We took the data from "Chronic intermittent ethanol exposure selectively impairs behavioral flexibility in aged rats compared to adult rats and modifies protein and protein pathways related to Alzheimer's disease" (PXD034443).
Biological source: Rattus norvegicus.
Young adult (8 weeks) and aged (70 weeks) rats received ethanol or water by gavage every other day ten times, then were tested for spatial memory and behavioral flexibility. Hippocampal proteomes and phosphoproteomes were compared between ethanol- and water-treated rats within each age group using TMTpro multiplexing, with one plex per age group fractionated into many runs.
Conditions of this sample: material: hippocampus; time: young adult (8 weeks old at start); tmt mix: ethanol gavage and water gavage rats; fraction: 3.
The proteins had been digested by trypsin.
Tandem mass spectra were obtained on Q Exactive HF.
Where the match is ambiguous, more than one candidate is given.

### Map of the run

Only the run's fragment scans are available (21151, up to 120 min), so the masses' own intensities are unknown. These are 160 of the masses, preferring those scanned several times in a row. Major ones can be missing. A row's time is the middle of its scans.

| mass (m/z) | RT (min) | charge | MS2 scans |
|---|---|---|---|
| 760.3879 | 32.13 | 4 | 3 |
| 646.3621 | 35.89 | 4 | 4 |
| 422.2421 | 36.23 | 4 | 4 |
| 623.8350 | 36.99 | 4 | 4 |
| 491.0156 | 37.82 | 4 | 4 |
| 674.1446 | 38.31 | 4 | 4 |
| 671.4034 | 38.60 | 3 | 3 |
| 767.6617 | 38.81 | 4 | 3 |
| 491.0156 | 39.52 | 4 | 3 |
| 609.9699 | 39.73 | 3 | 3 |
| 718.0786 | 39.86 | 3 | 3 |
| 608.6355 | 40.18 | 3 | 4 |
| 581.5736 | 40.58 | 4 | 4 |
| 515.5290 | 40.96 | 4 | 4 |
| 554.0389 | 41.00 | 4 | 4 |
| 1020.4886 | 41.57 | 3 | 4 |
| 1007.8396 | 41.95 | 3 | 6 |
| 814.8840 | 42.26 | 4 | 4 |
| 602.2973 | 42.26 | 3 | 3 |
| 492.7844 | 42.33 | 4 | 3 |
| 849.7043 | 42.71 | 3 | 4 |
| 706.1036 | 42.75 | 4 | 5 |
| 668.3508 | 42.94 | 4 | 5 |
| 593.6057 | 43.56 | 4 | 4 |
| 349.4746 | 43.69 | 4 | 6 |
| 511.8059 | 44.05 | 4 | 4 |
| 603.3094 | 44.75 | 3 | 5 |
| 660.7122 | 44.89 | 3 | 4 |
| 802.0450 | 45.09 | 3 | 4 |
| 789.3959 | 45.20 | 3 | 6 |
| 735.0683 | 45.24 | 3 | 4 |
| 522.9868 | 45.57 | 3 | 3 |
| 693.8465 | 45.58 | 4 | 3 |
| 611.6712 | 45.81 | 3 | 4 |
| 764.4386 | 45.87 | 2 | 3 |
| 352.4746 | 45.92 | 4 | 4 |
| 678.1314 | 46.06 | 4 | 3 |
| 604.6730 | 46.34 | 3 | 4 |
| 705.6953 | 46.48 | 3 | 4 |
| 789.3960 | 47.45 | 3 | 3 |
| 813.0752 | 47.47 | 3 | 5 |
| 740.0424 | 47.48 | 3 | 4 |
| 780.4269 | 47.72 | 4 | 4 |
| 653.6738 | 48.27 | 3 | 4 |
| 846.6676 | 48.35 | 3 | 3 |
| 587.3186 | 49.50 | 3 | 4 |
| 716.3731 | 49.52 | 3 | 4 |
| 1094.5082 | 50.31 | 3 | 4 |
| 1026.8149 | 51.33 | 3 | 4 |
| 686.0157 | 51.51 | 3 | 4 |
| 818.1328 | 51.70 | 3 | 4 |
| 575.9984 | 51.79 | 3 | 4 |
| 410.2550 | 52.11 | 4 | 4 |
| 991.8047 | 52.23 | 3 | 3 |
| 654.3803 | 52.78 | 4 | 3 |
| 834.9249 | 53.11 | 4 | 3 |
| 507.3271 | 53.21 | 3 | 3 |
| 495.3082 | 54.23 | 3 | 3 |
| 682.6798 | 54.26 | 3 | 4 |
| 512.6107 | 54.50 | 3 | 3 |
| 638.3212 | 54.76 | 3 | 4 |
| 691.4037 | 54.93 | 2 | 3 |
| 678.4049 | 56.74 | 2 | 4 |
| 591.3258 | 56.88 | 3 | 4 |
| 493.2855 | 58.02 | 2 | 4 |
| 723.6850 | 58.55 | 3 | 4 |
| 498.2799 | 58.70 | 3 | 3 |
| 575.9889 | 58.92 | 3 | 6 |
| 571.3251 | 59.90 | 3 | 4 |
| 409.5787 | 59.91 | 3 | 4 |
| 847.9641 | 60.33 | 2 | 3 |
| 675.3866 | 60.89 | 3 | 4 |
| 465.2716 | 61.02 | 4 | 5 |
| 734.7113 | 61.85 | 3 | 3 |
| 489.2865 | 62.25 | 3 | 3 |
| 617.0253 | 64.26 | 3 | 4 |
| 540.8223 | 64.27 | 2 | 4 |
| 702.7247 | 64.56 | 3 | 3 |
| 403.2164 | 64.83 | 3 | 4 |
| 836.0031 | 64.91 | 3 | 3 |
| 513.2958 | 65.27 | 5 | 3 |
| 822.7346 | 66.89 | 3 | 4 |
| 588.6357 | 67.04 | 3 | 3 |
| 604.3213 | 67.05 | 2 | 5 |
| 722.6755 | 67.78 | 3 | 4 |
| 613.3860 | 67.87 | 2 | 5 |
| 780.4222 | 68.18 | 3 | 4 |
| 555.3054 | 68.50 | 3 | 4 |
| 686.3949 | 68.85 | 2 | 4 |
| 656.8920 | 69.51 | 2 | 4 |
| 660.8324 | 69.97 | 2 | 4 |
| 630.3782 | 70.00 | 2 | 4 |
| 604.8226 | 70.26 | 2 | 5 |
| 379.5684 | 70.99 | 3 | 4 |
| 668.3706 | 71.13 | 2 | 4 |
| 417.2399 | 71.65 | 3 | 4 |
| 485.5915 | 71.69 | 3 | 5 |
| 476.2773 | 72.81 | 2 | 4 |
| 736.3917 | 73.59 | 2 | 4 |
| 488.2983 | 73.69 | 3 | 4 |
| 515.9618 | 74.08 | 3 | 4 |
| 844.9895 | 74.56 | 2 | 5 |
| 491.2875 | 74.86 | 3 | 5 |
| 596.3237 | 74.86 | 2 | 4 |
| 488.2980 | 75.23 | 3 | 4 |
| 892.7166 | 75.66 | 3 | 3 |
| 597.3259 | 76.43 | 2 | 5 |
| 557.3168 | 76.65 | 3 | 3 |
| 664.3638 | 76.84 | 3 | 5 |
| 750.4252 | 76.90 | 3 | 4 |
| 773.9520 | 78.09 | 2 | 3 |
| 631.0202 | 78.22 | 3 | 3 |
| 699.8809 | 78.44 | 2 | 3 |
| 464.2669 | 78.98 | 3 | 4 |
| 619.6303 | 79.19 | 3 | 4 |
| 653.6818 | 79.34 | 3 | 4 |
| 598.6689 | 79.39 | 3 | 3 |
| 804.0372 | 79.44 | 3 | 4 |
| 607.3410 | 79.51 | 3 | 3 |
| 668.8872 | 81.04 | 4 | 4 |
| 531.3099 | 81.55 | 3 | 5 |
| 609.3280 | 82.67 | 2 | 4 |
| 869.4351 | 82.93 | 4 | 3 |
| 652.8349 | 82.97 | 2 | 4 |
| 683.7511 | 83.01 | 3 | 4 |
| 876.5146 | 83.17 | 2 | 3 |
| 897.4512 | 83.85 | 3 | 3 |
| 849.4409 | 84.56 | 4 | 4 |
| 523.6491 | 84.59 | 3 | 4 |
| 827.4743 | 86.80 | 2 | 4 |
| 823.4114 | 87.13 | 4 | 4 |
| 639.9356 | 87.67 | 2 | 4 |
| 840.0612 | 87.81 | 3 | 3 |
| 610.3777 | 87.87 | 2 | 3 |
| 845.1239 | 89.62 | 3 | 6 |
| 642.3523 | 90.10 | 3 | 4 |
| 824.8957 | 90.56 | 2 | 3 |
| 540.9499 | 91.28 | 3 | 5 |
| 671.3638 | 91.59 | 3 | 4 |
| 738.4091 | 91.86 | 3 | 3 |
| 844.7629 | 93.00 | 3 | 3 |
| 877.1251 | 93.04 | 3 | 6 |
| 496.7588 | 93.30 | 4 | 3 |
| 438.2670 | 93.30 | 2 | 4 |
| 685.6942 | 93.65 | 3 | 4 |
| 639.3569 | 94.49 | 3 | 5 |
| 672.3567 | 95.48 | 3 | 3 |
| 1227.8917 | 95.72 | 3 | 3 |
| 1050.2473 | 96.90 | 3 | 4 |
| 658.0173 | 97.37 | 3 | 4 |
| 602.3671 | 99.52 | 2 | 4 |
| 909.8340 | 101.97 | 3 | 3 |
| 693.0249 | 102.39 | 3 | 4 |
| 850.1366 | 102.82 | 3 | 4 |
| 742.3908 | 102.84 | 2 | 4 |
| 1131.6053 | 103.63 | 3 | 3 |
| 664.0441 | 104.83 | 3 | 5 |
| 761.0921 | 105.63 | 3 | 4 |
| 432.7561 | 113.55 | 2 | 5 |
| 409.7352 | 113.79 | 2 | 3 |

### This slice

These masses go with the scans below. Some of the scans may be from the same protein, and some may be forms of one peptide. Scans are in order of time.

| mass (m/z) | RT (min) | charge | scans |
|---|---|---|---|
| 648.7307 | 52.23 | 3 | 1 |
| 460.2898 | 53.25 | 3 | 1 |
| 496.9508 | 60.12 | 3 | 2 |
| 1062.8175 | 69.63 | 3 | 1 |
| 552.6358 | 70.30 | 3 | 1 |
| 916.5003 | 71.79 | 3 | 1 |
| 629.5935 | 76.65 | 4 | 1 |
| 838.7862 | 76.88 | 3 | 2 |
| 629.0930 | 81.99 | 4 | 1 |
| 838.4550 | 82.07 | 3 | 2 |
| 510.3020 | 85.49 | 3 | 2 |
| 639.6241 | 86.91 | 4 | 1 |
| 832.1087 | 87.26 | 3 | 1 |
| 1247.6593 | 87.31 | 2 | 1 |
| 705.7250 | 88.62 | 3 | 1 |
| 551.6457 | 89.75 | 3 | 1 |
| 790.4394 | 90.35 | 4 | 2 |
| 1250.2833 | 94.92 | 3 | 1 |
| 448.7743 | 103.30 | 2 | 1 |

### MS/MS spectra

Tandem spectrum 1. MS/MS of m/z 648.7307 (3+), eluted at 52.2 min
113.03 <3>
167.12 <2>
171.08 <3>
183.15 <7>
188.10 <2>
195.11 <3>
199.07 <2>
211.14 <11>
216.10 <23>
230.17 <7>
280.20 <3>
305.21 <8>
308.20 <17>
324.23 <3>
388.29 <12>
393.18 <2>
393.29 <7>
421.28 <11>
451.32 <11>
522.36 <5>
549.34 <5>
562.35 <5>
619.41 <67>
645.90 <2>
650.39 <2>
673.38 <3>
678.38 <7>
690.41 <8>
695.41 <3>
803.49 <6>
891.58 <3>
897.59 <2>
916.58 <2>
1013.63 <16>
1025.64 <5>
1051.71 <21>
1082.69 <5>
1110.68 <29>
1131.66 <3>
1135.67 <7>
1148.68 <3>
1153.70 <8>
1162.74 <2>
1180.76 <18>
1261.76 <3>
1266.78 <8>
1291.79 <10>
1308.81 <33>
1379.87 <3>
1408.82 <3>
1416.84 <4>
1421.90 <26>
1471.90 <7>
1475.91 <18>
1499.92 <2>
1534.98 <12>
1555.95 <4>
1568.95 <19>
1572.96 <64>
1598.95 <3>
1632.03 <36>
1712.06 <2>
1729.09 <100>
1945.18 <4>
Call: TNPPLIQEK[TMTpro]PAK[TMTpro] (99%)
Labelled peaks:
451.32  y1
522.36  y2
619.41  y3
1051.71  y4
1180.76  y5
1308.81  y6
1421.90  y7
1534.98  y8
1632.03  y9
1729.09  y10
216.10  b2
1162.74  y5-H2O
1291.79  y6-NH3
645.90  y6-H2O²⁺
1712.06  y10-NH3
199.07  b2-NH3
393.18  b4-NH3
188.10  a2
167.12  int(PP-CO)
183.15  int(PL-CO)
195.11  int(PP)
211.14  int(PL)
308.20  int(PPL)
324.23  int(PLI)
421.28  int(PPLI)
549.34  int(PPLIQ)
562.35  int(EK[TMTpro])
678.38  int(PPLIQE)
690.41  int(QEK[TMTpro])
803.49  int(IQEK[TMTpro])
1013.63  int(PLIQEK[TMTpro])
305.21  tag ion

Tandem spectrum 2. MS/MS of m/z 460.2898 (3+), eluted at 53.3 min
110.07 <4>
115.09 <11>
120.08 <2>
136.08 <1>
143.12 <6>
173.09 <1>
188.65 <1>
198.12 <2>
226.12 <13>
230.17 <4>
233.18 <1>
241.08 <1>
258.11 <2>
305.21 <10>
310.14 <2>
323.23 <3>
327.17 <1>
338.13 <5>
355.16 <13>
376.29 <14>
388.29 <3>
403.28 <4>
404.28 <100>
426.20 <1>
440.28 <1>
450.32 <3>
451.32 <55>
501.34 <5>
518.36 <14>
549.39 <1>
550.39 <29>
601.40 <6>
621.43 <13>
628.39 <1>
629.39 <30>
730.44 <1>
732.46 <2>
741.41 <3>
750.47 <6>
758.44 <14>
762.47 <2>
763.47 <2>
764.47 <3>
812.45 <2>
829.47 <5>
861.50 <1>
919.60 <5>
Call: [TMTpro]-VPQEAVK[TMTpro] (99%)
Labelled peaks:
451.32  y1
550.39  y2
621.43  y3
750.47  y4
404.28  b1
501.34  b2
629.39  b3
758.44  b4
829.47  b5
732.46  y4-H2O
861.50  y5-NH3
741.41  b4-NH3
812.45  b5-NH3
376.29  a1
601.40  a3
730.44  a4
198.12  int(PQ-CO)
226.12  int(PQ)
258.11  int(QE)
355.16  int(PQE)
426.20  int(PQEA)
305.21  tag ion

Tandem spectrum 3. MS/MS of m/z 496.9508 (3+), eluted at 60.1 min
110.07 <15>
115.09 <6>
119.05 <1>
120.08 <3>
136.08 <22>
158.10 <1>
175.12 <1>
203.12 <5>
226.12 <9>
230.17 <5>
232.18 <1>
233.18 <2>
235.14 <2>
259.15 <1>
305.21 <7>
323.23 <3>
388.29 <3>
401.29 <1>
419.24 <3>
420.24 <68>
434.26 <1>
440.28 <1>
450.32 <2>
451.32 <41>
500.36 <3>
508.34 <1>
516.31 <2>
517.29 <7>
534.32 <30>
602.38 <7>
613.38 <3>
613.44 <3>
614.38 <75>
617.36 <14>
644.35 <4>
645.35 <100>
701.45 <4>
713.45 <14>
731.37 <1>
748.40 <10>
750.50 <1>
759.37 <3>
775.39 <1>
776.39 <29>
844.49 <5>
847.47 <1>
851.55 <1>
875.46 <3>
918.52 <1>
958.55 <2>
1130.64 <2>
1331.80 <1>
Call: [TMTpro]-DPQMVYK[TMTpro] (99%)
Labelled peaks:
451.32  y1
614.38  y2
713.45  y3
844.49  y4
420.24  b1
517.29  b2
645.35  b3
776.39  b4
875.46  b5
759.37  b4-NH3
617.36  a3
748.40  a4
847.47  a5
226.12  int(PQ)
136.08  imm. Y
305.21  tag ion

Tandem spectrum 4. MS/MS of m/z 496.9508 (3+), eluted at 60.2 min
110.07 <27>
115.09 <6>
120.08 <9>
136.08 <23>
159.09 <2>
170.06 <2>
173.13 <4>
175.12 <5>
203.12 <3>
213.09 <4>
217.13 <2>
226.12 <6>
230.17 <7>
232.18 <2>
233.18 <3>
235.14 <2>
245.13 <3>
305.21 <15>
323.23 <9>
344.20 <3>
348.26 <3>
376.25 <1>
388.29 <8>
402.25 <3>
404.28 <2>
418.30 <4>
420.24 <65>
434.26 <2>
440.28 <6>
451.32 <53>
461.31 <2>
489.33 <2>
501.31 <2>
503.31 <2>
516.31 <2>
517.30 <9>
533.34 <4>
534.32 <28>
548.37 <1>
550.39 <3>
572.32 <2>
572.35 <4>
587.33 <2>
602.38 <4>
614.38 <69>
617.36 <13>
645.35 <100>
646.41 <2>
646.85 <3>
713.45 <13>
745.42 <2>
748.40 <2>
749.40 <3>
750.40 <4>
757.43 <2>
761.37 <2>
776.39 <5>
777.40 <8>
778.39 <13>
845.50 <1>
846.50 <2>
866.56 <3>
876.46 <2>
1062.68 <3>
Same precursor as scan 3 and at about the same time. The peaks in common include scan 3's b1, b2, b3, b4, y1, y2 and y3.
Call: [TMTpro]-DPQMVYK[TMTpro] (99%)
Labelled peaks:
451.32  y1
614.38  y2
713.45  y3
420.24  b1
517.30  b2
645.35  b3
776.39  b4
617.36  a3
748.40  a4
226.12  int(PQ)
136.08  imm. Y
305.21  tag ion

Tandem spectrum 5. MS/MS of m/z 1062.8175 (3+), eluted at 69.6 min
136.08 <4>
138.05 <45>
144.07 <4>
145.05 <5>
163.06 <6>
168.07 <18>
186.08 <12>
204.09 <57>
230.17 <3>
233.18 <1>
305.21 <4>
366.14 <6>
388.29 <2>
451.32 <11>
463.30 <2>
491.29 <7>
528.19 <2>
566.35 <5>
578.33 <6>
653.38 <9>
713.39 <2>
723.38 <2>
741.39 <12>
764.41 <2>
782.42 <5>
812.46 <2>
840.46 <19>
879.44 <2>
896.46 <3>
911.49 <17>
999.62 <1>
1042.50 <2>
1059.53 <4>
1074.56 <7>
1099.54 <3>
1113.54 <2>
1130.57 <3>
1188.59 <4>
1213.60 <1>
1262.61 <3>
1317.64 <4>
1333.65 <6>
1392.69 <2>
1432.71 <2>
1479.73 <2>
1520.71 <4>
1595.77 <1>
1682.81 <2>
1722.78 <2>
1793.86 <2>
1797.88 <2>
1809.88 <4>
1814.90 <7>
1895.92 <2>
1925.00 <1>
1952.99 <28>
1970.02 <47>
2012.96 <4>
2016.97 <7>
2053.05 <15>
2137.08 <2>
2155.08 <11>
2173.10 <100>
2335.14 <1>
Call: [TMTpro]-WSYVAYN[Glycan:HexNAc2Hex5]ESDK[TMTpro] (90%)
Labelled peaks:
451.32  y1
566.35  y2
653.38  y3
782.42  y4
896.46  y5
1059.53  y6
1130.57  y7
1392.69  y9
1479.73  y10
491.29  b1
578.33  b2
741.39  b3
840.46  b4
911.49  b5
1074.56  b6
1188.59  b7
1317.64  b8
764.41  y4-H2O
879.44  y5-NH3
1042.50  y6-NH3
1113.54  y7-NH3
723.38  b3-H2O
463.30  a1
713.39  a3
812.46  a4
138.05  oxonium HexNAc fragment
144.07  oxonium HexNAc fragment
168.07  oxonium HexNAc-2H2O
186.08  oxonium HexNAc-H2O
204.09  oxonium HexNAc
366.14  oxonium HexHexNAc
528.19  oxonium Hex2HexNAc
1970.02  Y0
2173.10  Y1
136.08  imm. Y
305.21  tag ion

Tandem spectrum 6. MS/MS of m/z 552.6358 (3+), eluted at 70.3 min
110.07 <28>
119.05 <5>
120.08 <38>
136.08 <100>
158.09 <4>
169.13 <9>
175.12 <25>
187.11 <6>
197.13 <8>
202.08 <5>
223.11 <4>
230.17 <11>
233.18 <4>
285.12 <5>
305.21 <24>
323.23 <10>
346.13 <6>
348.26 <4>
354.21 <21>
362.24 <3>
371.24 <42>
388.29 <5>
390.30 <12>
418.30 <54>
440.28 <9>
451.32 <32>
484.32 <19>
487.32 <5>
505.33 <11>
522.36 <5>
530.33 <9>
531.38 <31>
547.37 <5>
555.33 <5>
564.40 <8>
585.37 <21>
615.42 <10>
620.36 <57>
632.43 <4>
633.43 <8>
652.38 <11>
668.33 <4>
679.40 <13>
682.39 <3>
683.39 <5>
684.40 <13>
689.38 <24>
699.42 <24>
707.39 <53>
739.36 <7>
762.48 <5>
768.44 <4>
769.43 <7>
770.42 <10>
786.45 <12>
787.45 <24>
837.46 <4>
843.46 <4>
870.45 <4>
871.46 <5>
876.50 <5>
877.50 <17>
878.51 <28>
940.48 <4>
Call: [TMTpro]-LSDSYSNTLPVR (99%)
Labelled peaks:
175.12  y1
371.24  y3
484.32  y4
585.37  y5
699.42  y6
786.45  y7
418.30  b1
505.33  b2
620.36  b3
707.39  b4
870.45  b5
158.09  y1-NH3
354.21  y3-NH3
682.39  y6-NH3
768.44  y7-H2O
769.43  y7-NH3
487.32  b2-H2O
689.38  b4-H2O
390.30  a1
679.40  a4
169.13  int(PV-CO)
197.13  int(PV)
202.08  int(SN)
136.08  imm. Y
305.21  tag ion

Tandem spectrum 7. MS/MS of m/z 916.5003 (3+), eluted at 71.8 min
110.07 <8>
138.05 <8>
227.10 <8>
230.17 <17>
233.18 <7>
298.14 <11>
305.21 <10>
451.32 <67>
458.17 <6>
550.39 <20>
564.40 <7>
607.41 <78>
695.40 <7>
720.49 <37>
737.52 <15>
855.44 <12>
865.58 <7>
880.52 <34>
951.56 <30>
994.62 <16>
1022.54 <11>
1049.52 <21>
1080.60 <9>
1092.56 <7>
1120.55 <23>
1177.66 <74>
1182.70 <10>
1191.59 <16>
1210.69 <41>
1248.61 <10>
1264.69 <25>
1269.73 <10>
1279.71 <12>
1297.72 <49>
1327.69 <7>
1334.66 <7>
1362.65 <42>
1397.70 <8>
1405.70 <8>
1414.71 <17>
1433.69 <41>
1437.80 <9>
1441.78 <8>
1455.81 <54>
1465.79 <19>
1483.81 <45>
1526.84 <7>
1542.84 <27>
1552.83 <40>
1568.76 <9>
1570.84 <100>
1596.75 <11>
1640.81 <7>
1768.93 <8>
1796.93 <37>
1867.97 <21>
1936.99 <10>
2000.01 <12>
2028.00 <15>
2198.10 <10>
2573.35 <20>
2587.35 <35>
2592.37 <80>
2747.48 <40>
Call: [TMTpro]-K[TMTpro]QESESWSPEAC[Carbamidomethyl]LGVK[TMTpro] (99%)
Labelled peaks:
451.32  y1
550.39  y2
607.41  y3
720.49  y4
880.52  y5
951.56  y6
1080.60  y7
1177.66  y8
1264.69  y9
737.52  b1
865.58  b2
994.62  b3
1210.69  b5
1297.72  b6
1483.81  b7
1570.84  b8
1796.93  b10
1867.97  b11
2028.00  b12
2198.10  b14
1279.71  b6-H2O
1465.79  b7-H2O
1552.83  b8-H2O
1182.70  a5
1269.73  a6
1455.81  a7
1542.84  a8
1768.93  a10
2000.01  a12
2747.48  precursor
227.10  int(PE)
298.14  int(PEA)
458.17  int(PEAC[Carbamidomethyl])
305.21  tag ion

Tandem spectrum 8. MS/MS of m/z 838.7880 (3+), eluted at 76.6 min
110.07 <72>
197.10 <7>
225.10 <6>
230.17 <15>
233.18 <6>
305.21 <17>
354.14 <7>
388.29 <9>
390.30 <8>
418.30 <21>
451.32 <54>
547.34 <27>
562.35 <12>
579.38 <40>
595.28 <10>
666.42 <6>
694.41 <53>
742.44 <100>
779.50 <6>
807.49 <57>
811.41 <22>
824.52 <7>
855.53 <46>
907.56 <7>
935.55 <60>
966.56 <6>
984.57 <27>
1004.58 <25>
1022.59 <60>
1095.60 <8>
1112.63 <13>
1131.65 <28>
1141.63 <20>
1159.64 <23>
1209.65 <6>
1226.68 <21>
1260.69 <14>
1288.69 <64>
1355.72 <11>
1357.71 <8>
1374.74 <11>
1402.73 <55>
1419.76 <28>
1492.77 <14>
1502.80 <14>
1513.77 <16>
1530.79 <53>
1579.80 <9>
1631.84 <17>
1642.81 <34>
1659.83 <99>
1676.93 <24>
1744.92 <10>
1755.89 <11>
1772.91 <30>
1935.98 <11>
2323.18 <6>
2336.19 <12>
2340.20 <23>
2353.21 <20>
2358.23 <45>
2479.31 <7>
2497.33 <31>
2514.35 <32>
Call: [TMTpro]-IEFLQSHENQEIYQK[TMTpro] (99%)
Labelled peaks:
451.32  y1
579.38  y2
742.44  y3
855.53  y4
984.57  y5
1112.63  y6
1226.68  y7
1355.72  y8
1492.77  y9
1579.80  y10
418.30  b1
547.34  b2
694.41  b3
807.49  b4
935.55  b5
1022.59  b6
1159.64  b7
1288.69  b8
1402.73  b9
1530.79  b10
1659.83  b11
1772.91  b12
1935.98  b13
562.35  y2-NH3
966.56  y5-H2O
1095.60  y6-NH3
1209.65  y7-NH3
1004.58  b6-H2O
1141.63  b7-H2O
1513.77  b10-NH3
1642.81  b11-NH3
1755.89  b12-NH3
390.30  a1
666.42  a3
779.50  a4
907.56  a5
1131.65  a7
1260.69  a8
1374.74  a9
1502.80  a10
1631.84  a11
1744.92  a12
2514.35  precursor
197.10  int(SH-CO)
225.10  int(SH)
354.14  int(SHE)
110.07  imm. H
305.21  tag ion

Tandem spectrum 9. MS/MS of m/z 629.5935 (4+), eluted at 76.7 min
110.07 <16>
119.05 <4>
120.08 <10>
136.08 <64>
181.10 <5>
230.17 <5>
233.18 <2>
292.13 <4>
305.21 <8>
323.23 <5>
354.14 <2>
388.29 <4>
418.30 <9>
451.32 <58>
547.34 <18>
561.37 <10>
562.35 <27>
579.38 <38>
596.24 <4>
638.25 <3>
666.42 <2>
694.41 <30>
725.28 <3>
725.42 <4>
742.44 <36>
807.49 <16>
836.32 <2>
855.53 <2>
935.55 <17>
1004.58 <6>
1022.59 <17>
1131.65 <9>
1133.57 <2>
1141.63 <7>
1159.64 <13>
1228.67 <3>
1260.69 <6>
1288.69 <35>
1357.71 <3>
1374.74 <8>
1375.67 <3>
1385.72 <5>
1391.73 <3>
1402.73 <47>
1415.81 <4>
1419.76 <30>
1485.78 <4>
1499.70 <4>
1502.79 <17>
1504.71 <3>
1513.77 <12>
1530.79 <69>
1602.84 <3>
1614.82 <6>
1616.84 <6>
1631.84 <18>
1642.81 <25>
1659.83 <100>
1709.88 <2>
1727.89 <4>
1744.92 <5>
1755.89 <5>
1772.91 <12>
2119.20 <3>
Call: [TMTpro]-IEFLQSHENQEIYQK[TMTpro] as its M+1 isotope (99%)
Labelled peaks:
451.32  y1
579.38  y2
742.44  y3
855.53  y4
418.30  b1
547.34  b2
694.41  b3
807.49  b4
935.55  b5
1022.59  b6
1159.64  b7
1288.69  b8
1402.73  b9
1530.79  b10
1659.83  b11
1772.91  b12
561.37  y2-H2O
562.35  y2-NH3
725.42  y3-NH3
1004.58  b6-H2O
1141.63  b7-H2O
1513.77  b10-NH3
1642.81  b11-NH3
1755.89  b12-NH3
666.42  a3
1131.65  a7
1260.69  a8
1374.74  a9
1502.79  a10
1631.84  a11
1744.92  a12
292.13  int(YQ)
354.14  int(SHE)
110.07  imm. H
120.08  imm. F
136.08  imm. Y
305.21  tag ion

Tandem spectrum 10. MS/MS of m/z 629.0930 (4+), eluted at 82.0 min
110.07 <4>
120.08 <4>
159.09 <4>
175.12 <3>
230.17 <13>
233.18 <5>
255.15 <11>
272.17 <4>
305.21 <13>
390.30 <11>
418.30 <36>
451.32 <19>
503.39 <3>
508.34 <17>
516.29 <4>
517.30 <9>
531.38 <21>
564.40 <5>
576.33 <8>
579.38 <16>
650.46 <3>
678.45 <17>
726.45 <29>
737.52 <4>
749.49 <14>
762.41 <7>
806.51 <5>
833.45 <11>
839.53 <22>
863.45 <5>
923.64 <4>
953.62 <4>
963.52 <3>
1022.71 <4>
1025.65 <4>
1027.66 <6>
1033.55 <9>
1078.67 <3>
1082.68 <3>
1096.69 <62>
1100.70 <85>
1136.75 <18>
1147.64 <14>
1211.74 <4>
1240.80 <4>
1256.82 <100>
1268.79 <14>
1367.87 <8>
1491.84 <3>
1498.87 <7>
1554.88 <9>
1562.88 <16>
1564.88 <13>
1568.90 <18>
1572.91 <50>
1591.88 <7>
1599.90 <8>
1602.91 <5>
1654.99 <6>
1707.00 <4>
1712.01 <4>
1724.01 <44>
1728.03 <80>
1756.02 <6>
Call: [TMTpro]-EAAWAITNATSGGSAEQIK[TMTpro] (90%)
Labelled peaks:
451.32  y1
564.40  y2
576.33  b3
762.41  b4
833.45  b5
159.09  imm. W
305.21  tag ion

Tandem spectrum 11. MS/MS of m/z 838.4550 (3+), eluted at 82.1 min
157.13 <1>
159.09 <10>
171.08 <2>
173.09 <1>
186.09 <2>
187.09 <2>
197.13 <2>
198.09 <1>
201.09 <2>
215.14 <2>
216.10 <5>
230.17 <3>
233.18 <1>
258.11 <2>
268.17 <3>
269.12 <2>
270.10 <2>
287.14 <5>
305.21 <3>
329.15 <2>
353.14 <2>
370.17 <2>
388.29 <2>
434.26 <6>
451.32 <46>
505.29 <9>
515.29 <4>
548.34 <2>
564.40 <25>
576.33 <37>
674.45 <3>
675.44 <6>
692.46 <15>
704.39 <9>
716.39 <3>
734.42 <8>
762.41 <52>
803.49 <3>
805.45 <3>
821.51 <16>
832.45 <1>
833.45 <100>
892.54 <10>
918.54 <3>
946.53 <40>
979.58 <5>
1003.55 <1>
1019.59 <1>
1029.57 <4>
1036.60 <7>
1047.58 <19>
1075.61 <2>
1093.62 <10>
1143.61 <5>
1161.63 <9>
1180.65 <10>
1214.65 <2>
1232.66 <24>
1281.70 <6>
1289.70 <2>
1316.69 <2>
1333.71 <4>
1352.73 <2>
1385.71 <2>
Same neutral mass as scan 10, at another charge and at about the same time. Recurring here: that scan's b3, b4, b5, y1 and y2.
Call: [TMTpro]-EAAWAITNATSGGSAEQIK[TMTpro] (99%)
Labelled peaks:
451.32  y1
564.40  y2
692.46  y3
821.51  y4
892.54  y5
979.58  y6
1036.60  y7
1093.62  y8
1180.65  y9
1281.70  y10
1352.73  y11
434.26  b1
505.29  b2
576.33  b3
762.41  b4
833.45  b5
946.53  b6
1047.58  b7
1161.63  b8
1232.66  b9
1333.71  b10
674.45  y3-H2O
675.44  y3-NH3
803.49  y4-H2O
1075.61  y8-H2O
1029.57  b7-H2O
1143.61  b8-H2O
1214.65  b9-H2O
1316.69  b10-NH3
548.34  a3
734.42  a4
805.45  a5
918.54  a6
1019.59  a7
832.45  precursor-H2O³⁺
173.09  int(AT)
186.09  int(NA)
197.13  int(IT-H2O)
198.09  int(TN-H2O)
201.09  int(AE)
215.14  int(IT)
216.10  int(TN)
258.11  int(EQ)
269.12  int(TNA-H2O)
287.14  int(TNA)
329.15  int(AEQ)
159.09  imm. W
305.21  tag ion

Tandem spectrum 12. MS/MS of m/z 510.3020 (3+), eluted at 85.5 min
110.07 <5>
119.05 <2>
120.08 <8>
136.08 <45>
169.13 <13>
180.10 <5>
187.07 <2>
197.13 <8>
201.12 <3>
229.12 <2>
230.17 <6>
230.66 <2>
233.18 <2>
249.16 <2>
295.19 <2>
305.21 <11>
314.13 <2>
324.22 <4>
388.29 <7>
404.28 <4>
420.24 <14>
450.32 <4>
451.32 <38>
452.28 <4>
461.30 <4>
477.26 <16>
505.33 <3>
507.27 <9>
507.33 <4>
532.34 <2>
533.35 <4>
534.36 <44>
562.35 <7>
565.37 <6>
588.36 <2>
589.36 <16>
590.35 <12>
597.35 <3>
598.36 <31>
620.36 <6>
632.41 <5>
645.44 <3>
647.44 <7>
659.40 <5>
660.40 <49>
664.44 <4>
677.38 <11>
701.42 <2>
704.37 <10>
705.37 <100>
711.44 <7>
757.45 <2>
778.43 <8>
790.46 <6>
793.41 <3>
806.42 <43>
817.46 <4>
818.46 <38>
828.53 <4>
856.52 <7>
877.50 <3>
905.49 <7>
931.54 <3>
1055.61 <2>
Call: [TMTpro]-N[Deamidated]GIDLLM[Oxidation]K[TMTpro] (99%)
Labelled peaks:
451.32  y1
598.36  y2
711.44  y3
420.24  b1
477.26  b2
590.35  b3
705.37  b4
818.46  b5
931.54  b6
534.36  y2-CH4SO
647.44  y3-CH4SO
562.35  a3
677.38  a4
790.46  a5
305.21  tag ion

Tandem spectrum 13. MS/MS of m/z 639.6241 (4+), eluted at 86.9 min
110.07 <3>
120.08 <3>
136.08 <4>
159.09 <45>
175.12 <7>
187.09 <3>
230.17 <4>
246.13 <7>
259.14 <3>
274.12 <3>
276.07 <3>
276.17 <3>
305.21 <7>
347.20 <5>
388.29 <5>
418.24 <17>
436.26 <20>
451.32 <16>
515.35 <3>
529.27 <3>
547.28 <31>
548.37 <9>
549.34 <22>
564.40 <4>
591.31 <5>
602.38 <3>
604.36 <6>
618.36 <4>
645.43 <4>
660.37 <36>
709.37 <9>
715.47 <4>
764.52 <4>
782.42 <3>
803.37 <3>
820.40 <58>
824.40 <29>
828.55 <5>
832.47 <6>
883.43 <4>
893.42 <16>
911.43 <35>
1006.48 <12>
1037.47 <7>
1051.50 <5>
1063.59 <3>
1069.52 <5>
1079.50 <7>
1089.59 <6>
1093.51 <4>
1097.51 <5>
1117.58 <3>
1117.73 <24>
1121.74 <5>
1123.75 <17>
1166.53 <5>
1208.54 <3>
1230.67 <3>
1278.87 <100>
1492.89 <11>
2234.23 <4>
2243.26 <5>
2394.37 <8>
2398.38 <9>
Call: [TMTpro]-ALDIDLDK[TMTpro]PLADSEK[TMTpro] (90%)
Labelled peaks:
451.32  y1
782.42  y4
1063.59  y7
604.36  b3
832.47  b5
1492.89  b8
305.21  tag ion

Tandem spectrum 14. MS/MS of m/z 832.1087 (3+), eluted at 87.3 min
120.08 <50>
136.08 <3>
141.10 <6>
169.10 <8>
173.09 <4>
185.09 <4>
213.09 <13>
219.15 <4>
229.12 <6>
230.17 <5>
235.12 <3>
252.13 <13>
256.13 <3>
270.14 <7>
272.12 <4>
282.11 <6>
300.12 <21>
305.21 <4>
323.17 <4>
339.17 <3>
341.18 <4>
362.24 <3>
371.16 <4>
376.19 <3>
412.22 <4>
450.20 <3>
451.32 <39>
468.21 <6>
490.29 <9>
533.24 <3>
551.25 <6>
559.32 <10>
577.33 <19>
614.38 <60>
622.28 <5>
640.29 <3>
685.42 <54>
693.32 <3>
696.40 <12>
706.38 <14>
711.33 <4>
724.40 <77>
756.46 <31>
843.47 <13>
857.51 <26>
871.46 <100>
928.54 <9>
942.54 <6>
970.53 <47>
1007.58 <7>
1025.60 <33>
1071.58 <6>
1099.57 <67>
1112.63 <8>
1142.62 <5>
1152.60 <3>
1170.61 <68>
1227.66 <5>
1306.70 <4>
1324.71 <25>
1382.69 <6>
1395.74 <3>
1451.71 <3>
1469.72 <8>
Call: [TMTpro]-GQSFFVEAPDSPATAAYK[TMTpro] (99%)
Labelled peaks:
451.32  y1
614.38  y2
685.42  y3
756.46  y4
857.51  y5
928.54  y6
1025.60  y7
1112.63  y8
1227.66  y9
1324.71  y10
1395.74  y11
362.24  b1
490.29  b2
577.33  b3
724.40  b4
871.46  b5
970.53  b6
1099.57  b7
1170.61  b8
1382.69  b10
1469.72  b11
1007.58  y7-H2O
1306.70  y10-H2O
559.32  b3-H2O
706.38  b4-H2O
1152.60  b8-H2O
1451.71  b11-H2O
696.40  a4
843.47  a5
942.54  a6
1071.58  a7
1142.62  a8
141.10  int(AP-CO)
169.10  int(AP)
173.09  int(AT)
185.09  int(SP)
213.09  int(PD)
229.12  int(VE)
252.13  int(PAT-H2O)
256.13  int(SPA)
270.14  int(PAT)
282.11  int(PDS-H2O)
300.12  int(PDS)
341.18  int(PATA)
371.16  int(APDS)
376.19  int(FVE)
412.22  int(PATAA)
468.21  int(PDSPA)
120.08  imm. F
136.08  imm. Y
305.21  tag ion

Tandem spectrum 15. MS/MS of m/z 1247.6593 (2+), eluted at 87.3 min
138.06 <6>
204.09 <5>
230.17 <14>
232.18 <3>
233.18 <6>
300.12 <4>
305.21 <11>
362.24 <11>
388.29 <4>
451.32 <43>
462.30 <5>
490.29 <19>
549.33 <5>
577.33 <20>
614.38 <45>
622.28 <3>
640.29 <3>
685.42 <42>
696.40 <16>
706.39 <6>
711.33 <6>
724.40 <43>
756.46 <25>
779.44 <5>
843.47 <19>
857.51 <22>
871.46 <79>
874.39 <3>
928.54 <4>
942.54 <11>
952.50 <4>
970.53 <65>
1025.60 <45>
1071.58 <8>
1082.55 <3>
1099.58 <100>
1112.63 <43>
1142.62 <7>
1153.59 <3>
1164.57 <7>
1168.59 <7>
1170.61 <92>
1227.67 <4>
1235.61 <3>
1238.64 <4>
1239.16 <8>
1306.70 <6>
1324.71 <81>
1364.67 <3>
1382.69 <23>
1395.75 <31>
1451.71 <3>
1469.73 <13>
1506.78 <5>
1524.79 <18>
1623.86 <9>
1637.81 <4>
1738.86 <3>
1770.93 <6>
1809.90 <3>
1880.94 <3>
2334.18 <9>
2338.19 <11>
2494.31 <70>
The same neutral mass as scan 14, at another charge and at about the same time. The peaks in common include that scan's y3, y4, y5, y6, y7, y8, y10 and y11.
Call: [TMTpro]-GQSFFVEAPDSPATAAYK[TMTpro] (99%)
Labelled peaks:
451.32  y1
614.38  y2
685.42  y3
756.46  y4
857.51  y5
928.54  y6
1025.60  y7
1112.63  y8
1324.71  y10
1395.75  y11
1524.79  y12
1623.86  y13
1770.93  y14
362.24  b1
490.29  b2
577.33  b3
724.40  b4
871.46  b5
970.53  b6
1099.58  b7
1170.61  b8
1382.69  b10
1469.73  b11
1637.81  b13
1738.86  b14
1809.90  b15
1880.94  b16
1306.70  y10-H2O
1506.78  y12-H2O
706.39  b4-H2O
1082.55  b7-NH3
1153.59  b8-NH3
1364.67  b10-H2O
1451.71  b11-H2O
462.30  a2
549.33  a3
696.40  a4
843.47  a5
942.54  a6
1071.58  a7
1142.62  a8
1239.16  precursor-NH3²⁺
2494.31  precursor
300.12  int(PDS)
305.21  tag ion

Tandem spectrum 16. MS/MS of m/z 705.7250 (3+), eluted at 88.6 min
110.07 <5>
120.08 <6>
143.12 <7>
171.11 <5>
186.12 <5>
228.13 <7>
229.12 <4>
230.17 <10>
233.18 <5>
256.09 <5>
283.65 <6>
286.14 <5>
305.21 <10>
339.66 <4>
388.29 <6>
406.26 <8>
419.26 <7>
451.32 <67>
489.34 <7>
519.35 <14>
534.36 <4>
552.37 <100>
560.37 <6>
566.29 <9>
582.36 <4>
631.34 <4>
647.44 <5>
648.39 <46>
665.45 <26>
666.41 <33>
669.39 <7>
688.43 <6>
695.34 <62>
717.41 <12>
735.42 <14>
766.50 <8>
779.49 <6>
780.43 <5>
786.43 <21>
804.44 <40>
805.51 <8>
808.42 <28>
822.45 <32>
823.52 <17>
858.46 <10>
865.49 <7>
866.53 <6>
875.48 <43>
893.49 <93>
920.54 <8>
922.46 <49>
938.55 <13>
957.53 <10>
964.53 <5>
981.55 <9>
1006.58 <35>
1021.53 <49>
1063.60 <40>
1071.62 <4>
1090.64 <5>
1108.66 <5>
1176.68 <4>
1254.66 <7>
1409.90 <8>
Call: [TMTpro]-NM[Oxidation]ELNVLDSLNTK[TMTpro] (99%)
Labelled peaks:
451.32  y1
552.37  y2
666.41  y3
779.49  y4
866.53  y5
981.55  y6
419.26  b1
566.29  b2
695.34  b3
808.42  b4
922.46  b5
1021.53  b6
534.36  y2-H2O
964.53  y6-NH3
1176.68  y8-NH3
631.34  b3-CH4SO
858.46  b5-CH4SO
957.53  b6-CH4SO
780.43  a4
228.13  int(LN)
229.12  int(LD)
305.21  tag ion

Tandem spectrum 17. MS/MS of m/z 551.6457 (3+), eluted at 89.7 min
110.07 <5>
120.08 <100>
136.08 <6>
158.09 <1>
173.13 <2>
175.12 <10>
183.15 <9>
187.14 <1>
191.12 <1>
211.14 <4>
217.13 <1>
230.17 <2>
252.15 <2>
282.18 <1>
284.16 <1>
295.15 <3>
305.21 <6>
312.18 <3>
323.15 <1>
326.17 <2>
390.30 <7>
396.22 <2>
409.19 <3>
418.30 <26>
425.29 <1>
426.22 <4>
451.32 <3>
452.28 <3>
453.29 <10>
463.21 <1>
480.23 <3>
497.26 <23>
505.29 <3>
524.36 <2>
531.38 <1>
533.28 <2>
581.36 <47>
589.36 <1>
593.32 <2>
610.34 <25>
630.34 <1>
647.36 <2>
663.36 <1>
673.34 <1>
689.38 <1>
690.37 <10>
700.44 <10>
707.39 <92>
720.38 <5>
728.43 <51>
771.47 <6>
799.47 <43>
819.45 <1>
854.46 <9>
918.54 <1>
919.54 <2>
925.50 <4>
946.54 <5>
Call: [TMTpro]-IYFAFPLANHR (99%)
Labelled peaks:
175.12  y1
312.18  y2
426.22  y3
497.26  y4
610.34  y5
707.39  y6
854.46  y7
925.50  y8
418.30  b1
581.36  b2
728.43  b3
799.47  b4
946.54  b5
158.09  y1-NH3
295.15  y2-NH3
409.19  y3-NH3
480.23  y4-NH3
593.32  y5-NH3
690.37  y6-NH3
390.30  a1
700.44  a3
771.47  a4
918.54  a5
183.15  int(PL-CO)
211.14  int(PL)
282.18  int(PLA)
323.15  int(ANH)
396.22  int(PLAN)
533.28  int(PLANH)
110.07  imm. H
120.08  imm. F
136.08  imm. Y
305.21  tag ion
919.54  a5 iso1

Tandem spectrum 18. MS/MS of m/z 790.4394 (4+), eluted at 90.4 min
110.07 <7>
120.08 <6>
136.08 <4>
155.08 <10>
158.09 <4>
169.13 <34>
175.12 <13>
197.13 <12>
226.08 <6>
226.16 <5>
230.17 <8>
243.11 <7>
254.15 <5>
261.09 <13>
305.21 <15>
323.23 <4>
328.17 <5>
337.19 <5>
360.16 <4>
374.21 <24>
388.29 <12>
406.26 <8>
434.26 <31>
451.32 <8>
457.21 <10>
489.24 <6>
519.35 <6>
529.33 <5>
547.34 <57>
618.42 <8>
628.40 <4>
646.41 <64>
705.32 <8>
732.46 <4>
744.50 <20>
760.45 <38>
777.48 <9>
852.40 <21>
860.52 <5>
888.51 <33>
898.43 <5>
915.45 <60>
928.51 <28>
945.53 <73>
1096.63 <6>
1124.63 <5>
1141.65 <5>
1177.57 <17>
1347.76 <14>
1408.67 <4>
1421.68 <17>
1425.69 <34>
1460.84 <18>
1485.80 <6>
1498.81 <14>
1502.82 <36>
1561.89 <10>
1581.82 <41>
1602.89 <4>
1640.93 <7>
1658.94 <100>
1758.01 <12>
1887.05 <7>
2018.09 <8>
Call: [TMTpro]-ELVNQGPVMEVPTLK[TMTpro]PLSEDQAR (99%)
Labelled peaks:
175.12  y1
374.21  y3
489.24  y4
705.32  y6
915.45  y8
1347.76  y9
1460.84  y10
1561.89  y11
1658.94  y12
1758.01  y13
1887.05  y14
2018.09  y15
434.26  b1
547.34  b2
646.41  b3
760.45  b4
888.51  b5
945.53  b6
1141.65  b8
158.09  y1-NH3
898.43  y8-NH3
1640.93  y12-H2O
529.33  b2-H2O
628.40  b3-H2O
928.51  b6-NH3
1124.63  b8-NH3
406.26  a1
519.35  a2
618.42  a3
732.46  a4
860.52  a5
155.08  int(GP)
169.13  int(PV-CO)
197.13  int(PV)
243.11  int(NQ)
254.15  int(GPV)
261.09  int(ME)
328.17  int(PVM)
360.16  int(VME)
457.21  int(PVME)
744.50  int(PTLK[TMTpro])
305.21  tag ion

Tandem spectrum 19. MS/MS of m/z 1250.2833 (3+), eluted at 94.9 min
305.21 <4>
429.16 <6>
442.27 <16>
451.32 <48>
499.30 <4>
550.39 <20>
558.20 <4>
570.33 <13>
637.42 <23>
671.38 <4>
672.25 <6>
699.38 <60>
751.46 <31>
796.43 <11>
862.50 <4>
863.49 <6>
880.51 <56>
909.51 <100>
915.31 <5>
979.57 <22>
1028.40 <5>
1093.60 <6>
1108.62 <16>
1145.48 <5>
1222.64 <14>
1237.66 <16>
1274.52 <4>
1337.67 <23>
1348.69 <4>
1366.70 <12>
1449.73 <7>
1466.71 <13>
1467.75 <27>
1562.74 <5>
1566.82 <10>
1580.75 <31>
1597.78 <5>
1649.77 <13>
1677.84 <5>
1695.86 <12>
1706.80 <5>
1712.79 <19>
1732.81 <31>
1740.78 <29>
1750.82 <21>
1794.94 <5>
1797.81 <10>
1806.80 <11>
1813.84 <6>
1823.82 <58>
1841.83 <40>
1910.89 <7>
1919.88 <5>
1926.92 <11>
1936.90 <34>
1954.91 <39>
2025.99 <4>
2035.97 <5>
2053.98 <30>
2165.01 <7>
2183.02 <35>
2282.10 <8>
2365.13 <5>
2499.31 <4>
Call: [TMTpro]-HGAEPLPSEDENC[Carbamidomethyl]TLVEVTEEEVENSVK[TMTpro] (99%)
Labelled peaks:
451.32  y1
550.39  y2
637.42  y3
751.46  y4
880.51  y5
979.57  y6
1108.62  y7
1237.66  y8
1366.70  y9
1467.75  y10
1566.82  y11
1695.86  y12
1794.94  y13
442.27  b1
499.30  b2
570.33  b3
699.38  b4
796.43  b5
909.51  b6
1093.60  b8
1222.64  b9
1337.67  b10
1466.71  b11
1580.75  b12
1740.78  b13
1841.83  b14
1954.91  b15
2053.98  b16
2183.02  b17
2282.10  b18
1649.77  b27²⁺
862.50  y5-H2O
863.49  y5-NH3
1348.69  y9-H2O
1449.73  y10-H2O
1677.84  y12-H2O
1562.74  b12-H2O
1823.82  b14-H2O
1936.90  b15-H2O
2035.97  b16-H2O
2165.01  b17-H2O
2365.13  b19-H2O
671.38  a4
1712.79  a13
1813.84  a14
1926.92  a15
2025.99  a16
429.16  int(PSED)
558.20  int(PSEDE)
672.25  int(PSEDEN)
305.21  tag ion

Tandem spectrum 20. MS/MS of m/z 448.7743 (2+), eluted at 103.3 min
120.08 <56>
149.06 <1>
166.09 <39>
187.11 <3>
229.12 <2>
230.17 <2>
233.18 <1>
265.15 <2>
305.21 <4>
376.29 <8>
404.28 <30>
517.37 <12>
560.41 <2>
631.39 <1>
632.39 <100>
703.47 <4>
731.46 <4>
Call: unassigned

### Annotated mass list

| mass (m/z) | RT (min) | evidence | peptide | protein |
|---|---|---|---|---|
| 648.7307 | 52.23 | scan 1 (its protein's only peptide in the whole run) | TNPPLIQEK[TMTpro]PAK[TMTpro] | Eif4g2 (rests on one peptide) |
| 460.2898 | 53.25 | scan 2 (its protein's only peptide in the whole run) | [TMTpro]-VPQEAVK[TMTpro] | Tdrkh (rests on one peptide) |
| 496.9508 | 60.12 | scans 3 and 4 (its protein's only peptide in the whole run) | [TMTpro]-DPQMVYK[TMTpro] | Tamm41 (rests on one peptide) |
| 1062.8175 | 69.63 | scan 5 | [TMTpro]-WSYVAYN[Glycan:HexNAc2Hex5]ESDK[TMTpro] | Pgap1 |
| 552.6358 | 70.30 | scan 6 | [TMTpro]-LSDSYSNTLPVR | Baiap2 |
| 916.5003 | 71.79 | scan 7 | [TMTpro]-K[TMTpro]QESESWSPEAC[Carbamidomethyl]LGVK[TMTpro] | Rabgef1 |
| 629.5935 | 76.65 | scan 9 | [TMTpro]-IEFLQSHENQEIYQK[TMTpro] as its M+1 isotope | Kpna1 (or a close relative) |
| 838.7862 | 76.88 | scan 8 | [TMTpro]-IEFLQSHENQEIYQK[TMTpro] | Kpna1 (or a close relative) |
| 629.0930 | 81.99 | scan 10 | [TMTpro]-EAAWAITNATSGGSAEQIK[TMTpro] | Kpna1 |
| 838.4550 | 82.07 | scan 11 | [TMTpro]-EAAWAITNATSGGSAEQIK[TMTpro] | Kpna1 |
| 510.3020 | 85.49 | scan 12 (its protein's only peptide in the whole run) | [TMTpro]-N[Deamidated]GIDLLM[Oxidation]K[TMTpro] | Arpc5l (rests on one peptide) |
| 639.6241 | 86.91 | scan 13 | [TMTpro]-ALDIDLDK[TMTpro]PLADSEK[TMTpro] | Ap3d1 |
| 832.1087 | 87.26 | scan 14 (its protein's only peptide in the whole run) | [TMTpro]-GQSFFVEAPDSPATAAYK[TMTpro] | Nubp1 (rests on one peptide) |
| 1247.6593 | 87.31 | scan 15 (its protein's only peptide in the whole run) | [TMTpro]-GQSFFVEAPDSPATAAYK[TMTpro] | Nubp1 (rests on one peptide) |
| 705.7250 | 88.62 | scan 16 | [TMTpro]-NM[Oxidation]ELNVLDSLNTK[TMTpro] | Ap3d1 |
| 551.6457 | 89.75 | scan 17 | [TMTpro]-IYFAFPLANHR | Pgap1 |
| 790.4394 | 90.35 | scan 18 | [TMTpro]-ELVNQGPVMEVPTLK[TMTpro]PLSEDQAR | Camkk2 |
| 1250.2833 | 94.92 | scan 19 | [TMTpro]-HGAEPLPSEDENC[Carbamidomethyl]TLVEVTEEEVENSVK[TMTpro] | Camkk2 |
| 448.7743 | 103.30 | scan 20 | unlabelled | - |

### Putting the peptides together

- Scans 5 and 17: 2 peptides of GPI inositol-deacylase (Pgap1, Q765A7). These scans cover residues 357-378 of its 922 residues.
- Scans 8, 9, 10 and 11: 2 peptides of Importin subunit alpha-5 (Kpna1, P83953). These scans cover residues 399-417 and 481-495 of its 538 residues. 1 of the peptides could also come from a close relative.
- Scans 13 and 16: 2 peptides of AP-3 complex subunit delta-1 (Ap3d1, F7F0K5). These scans cover residues 797-811 and 1014-1026 of its 1204 residues.
- Scans 18 and 19: 2 peptides of Calcium/calmodulin-dependent protein kinase kinase 2 (Camkk2, O88831). These scans cover residues 267-289 and 448-475 of its 587 residues.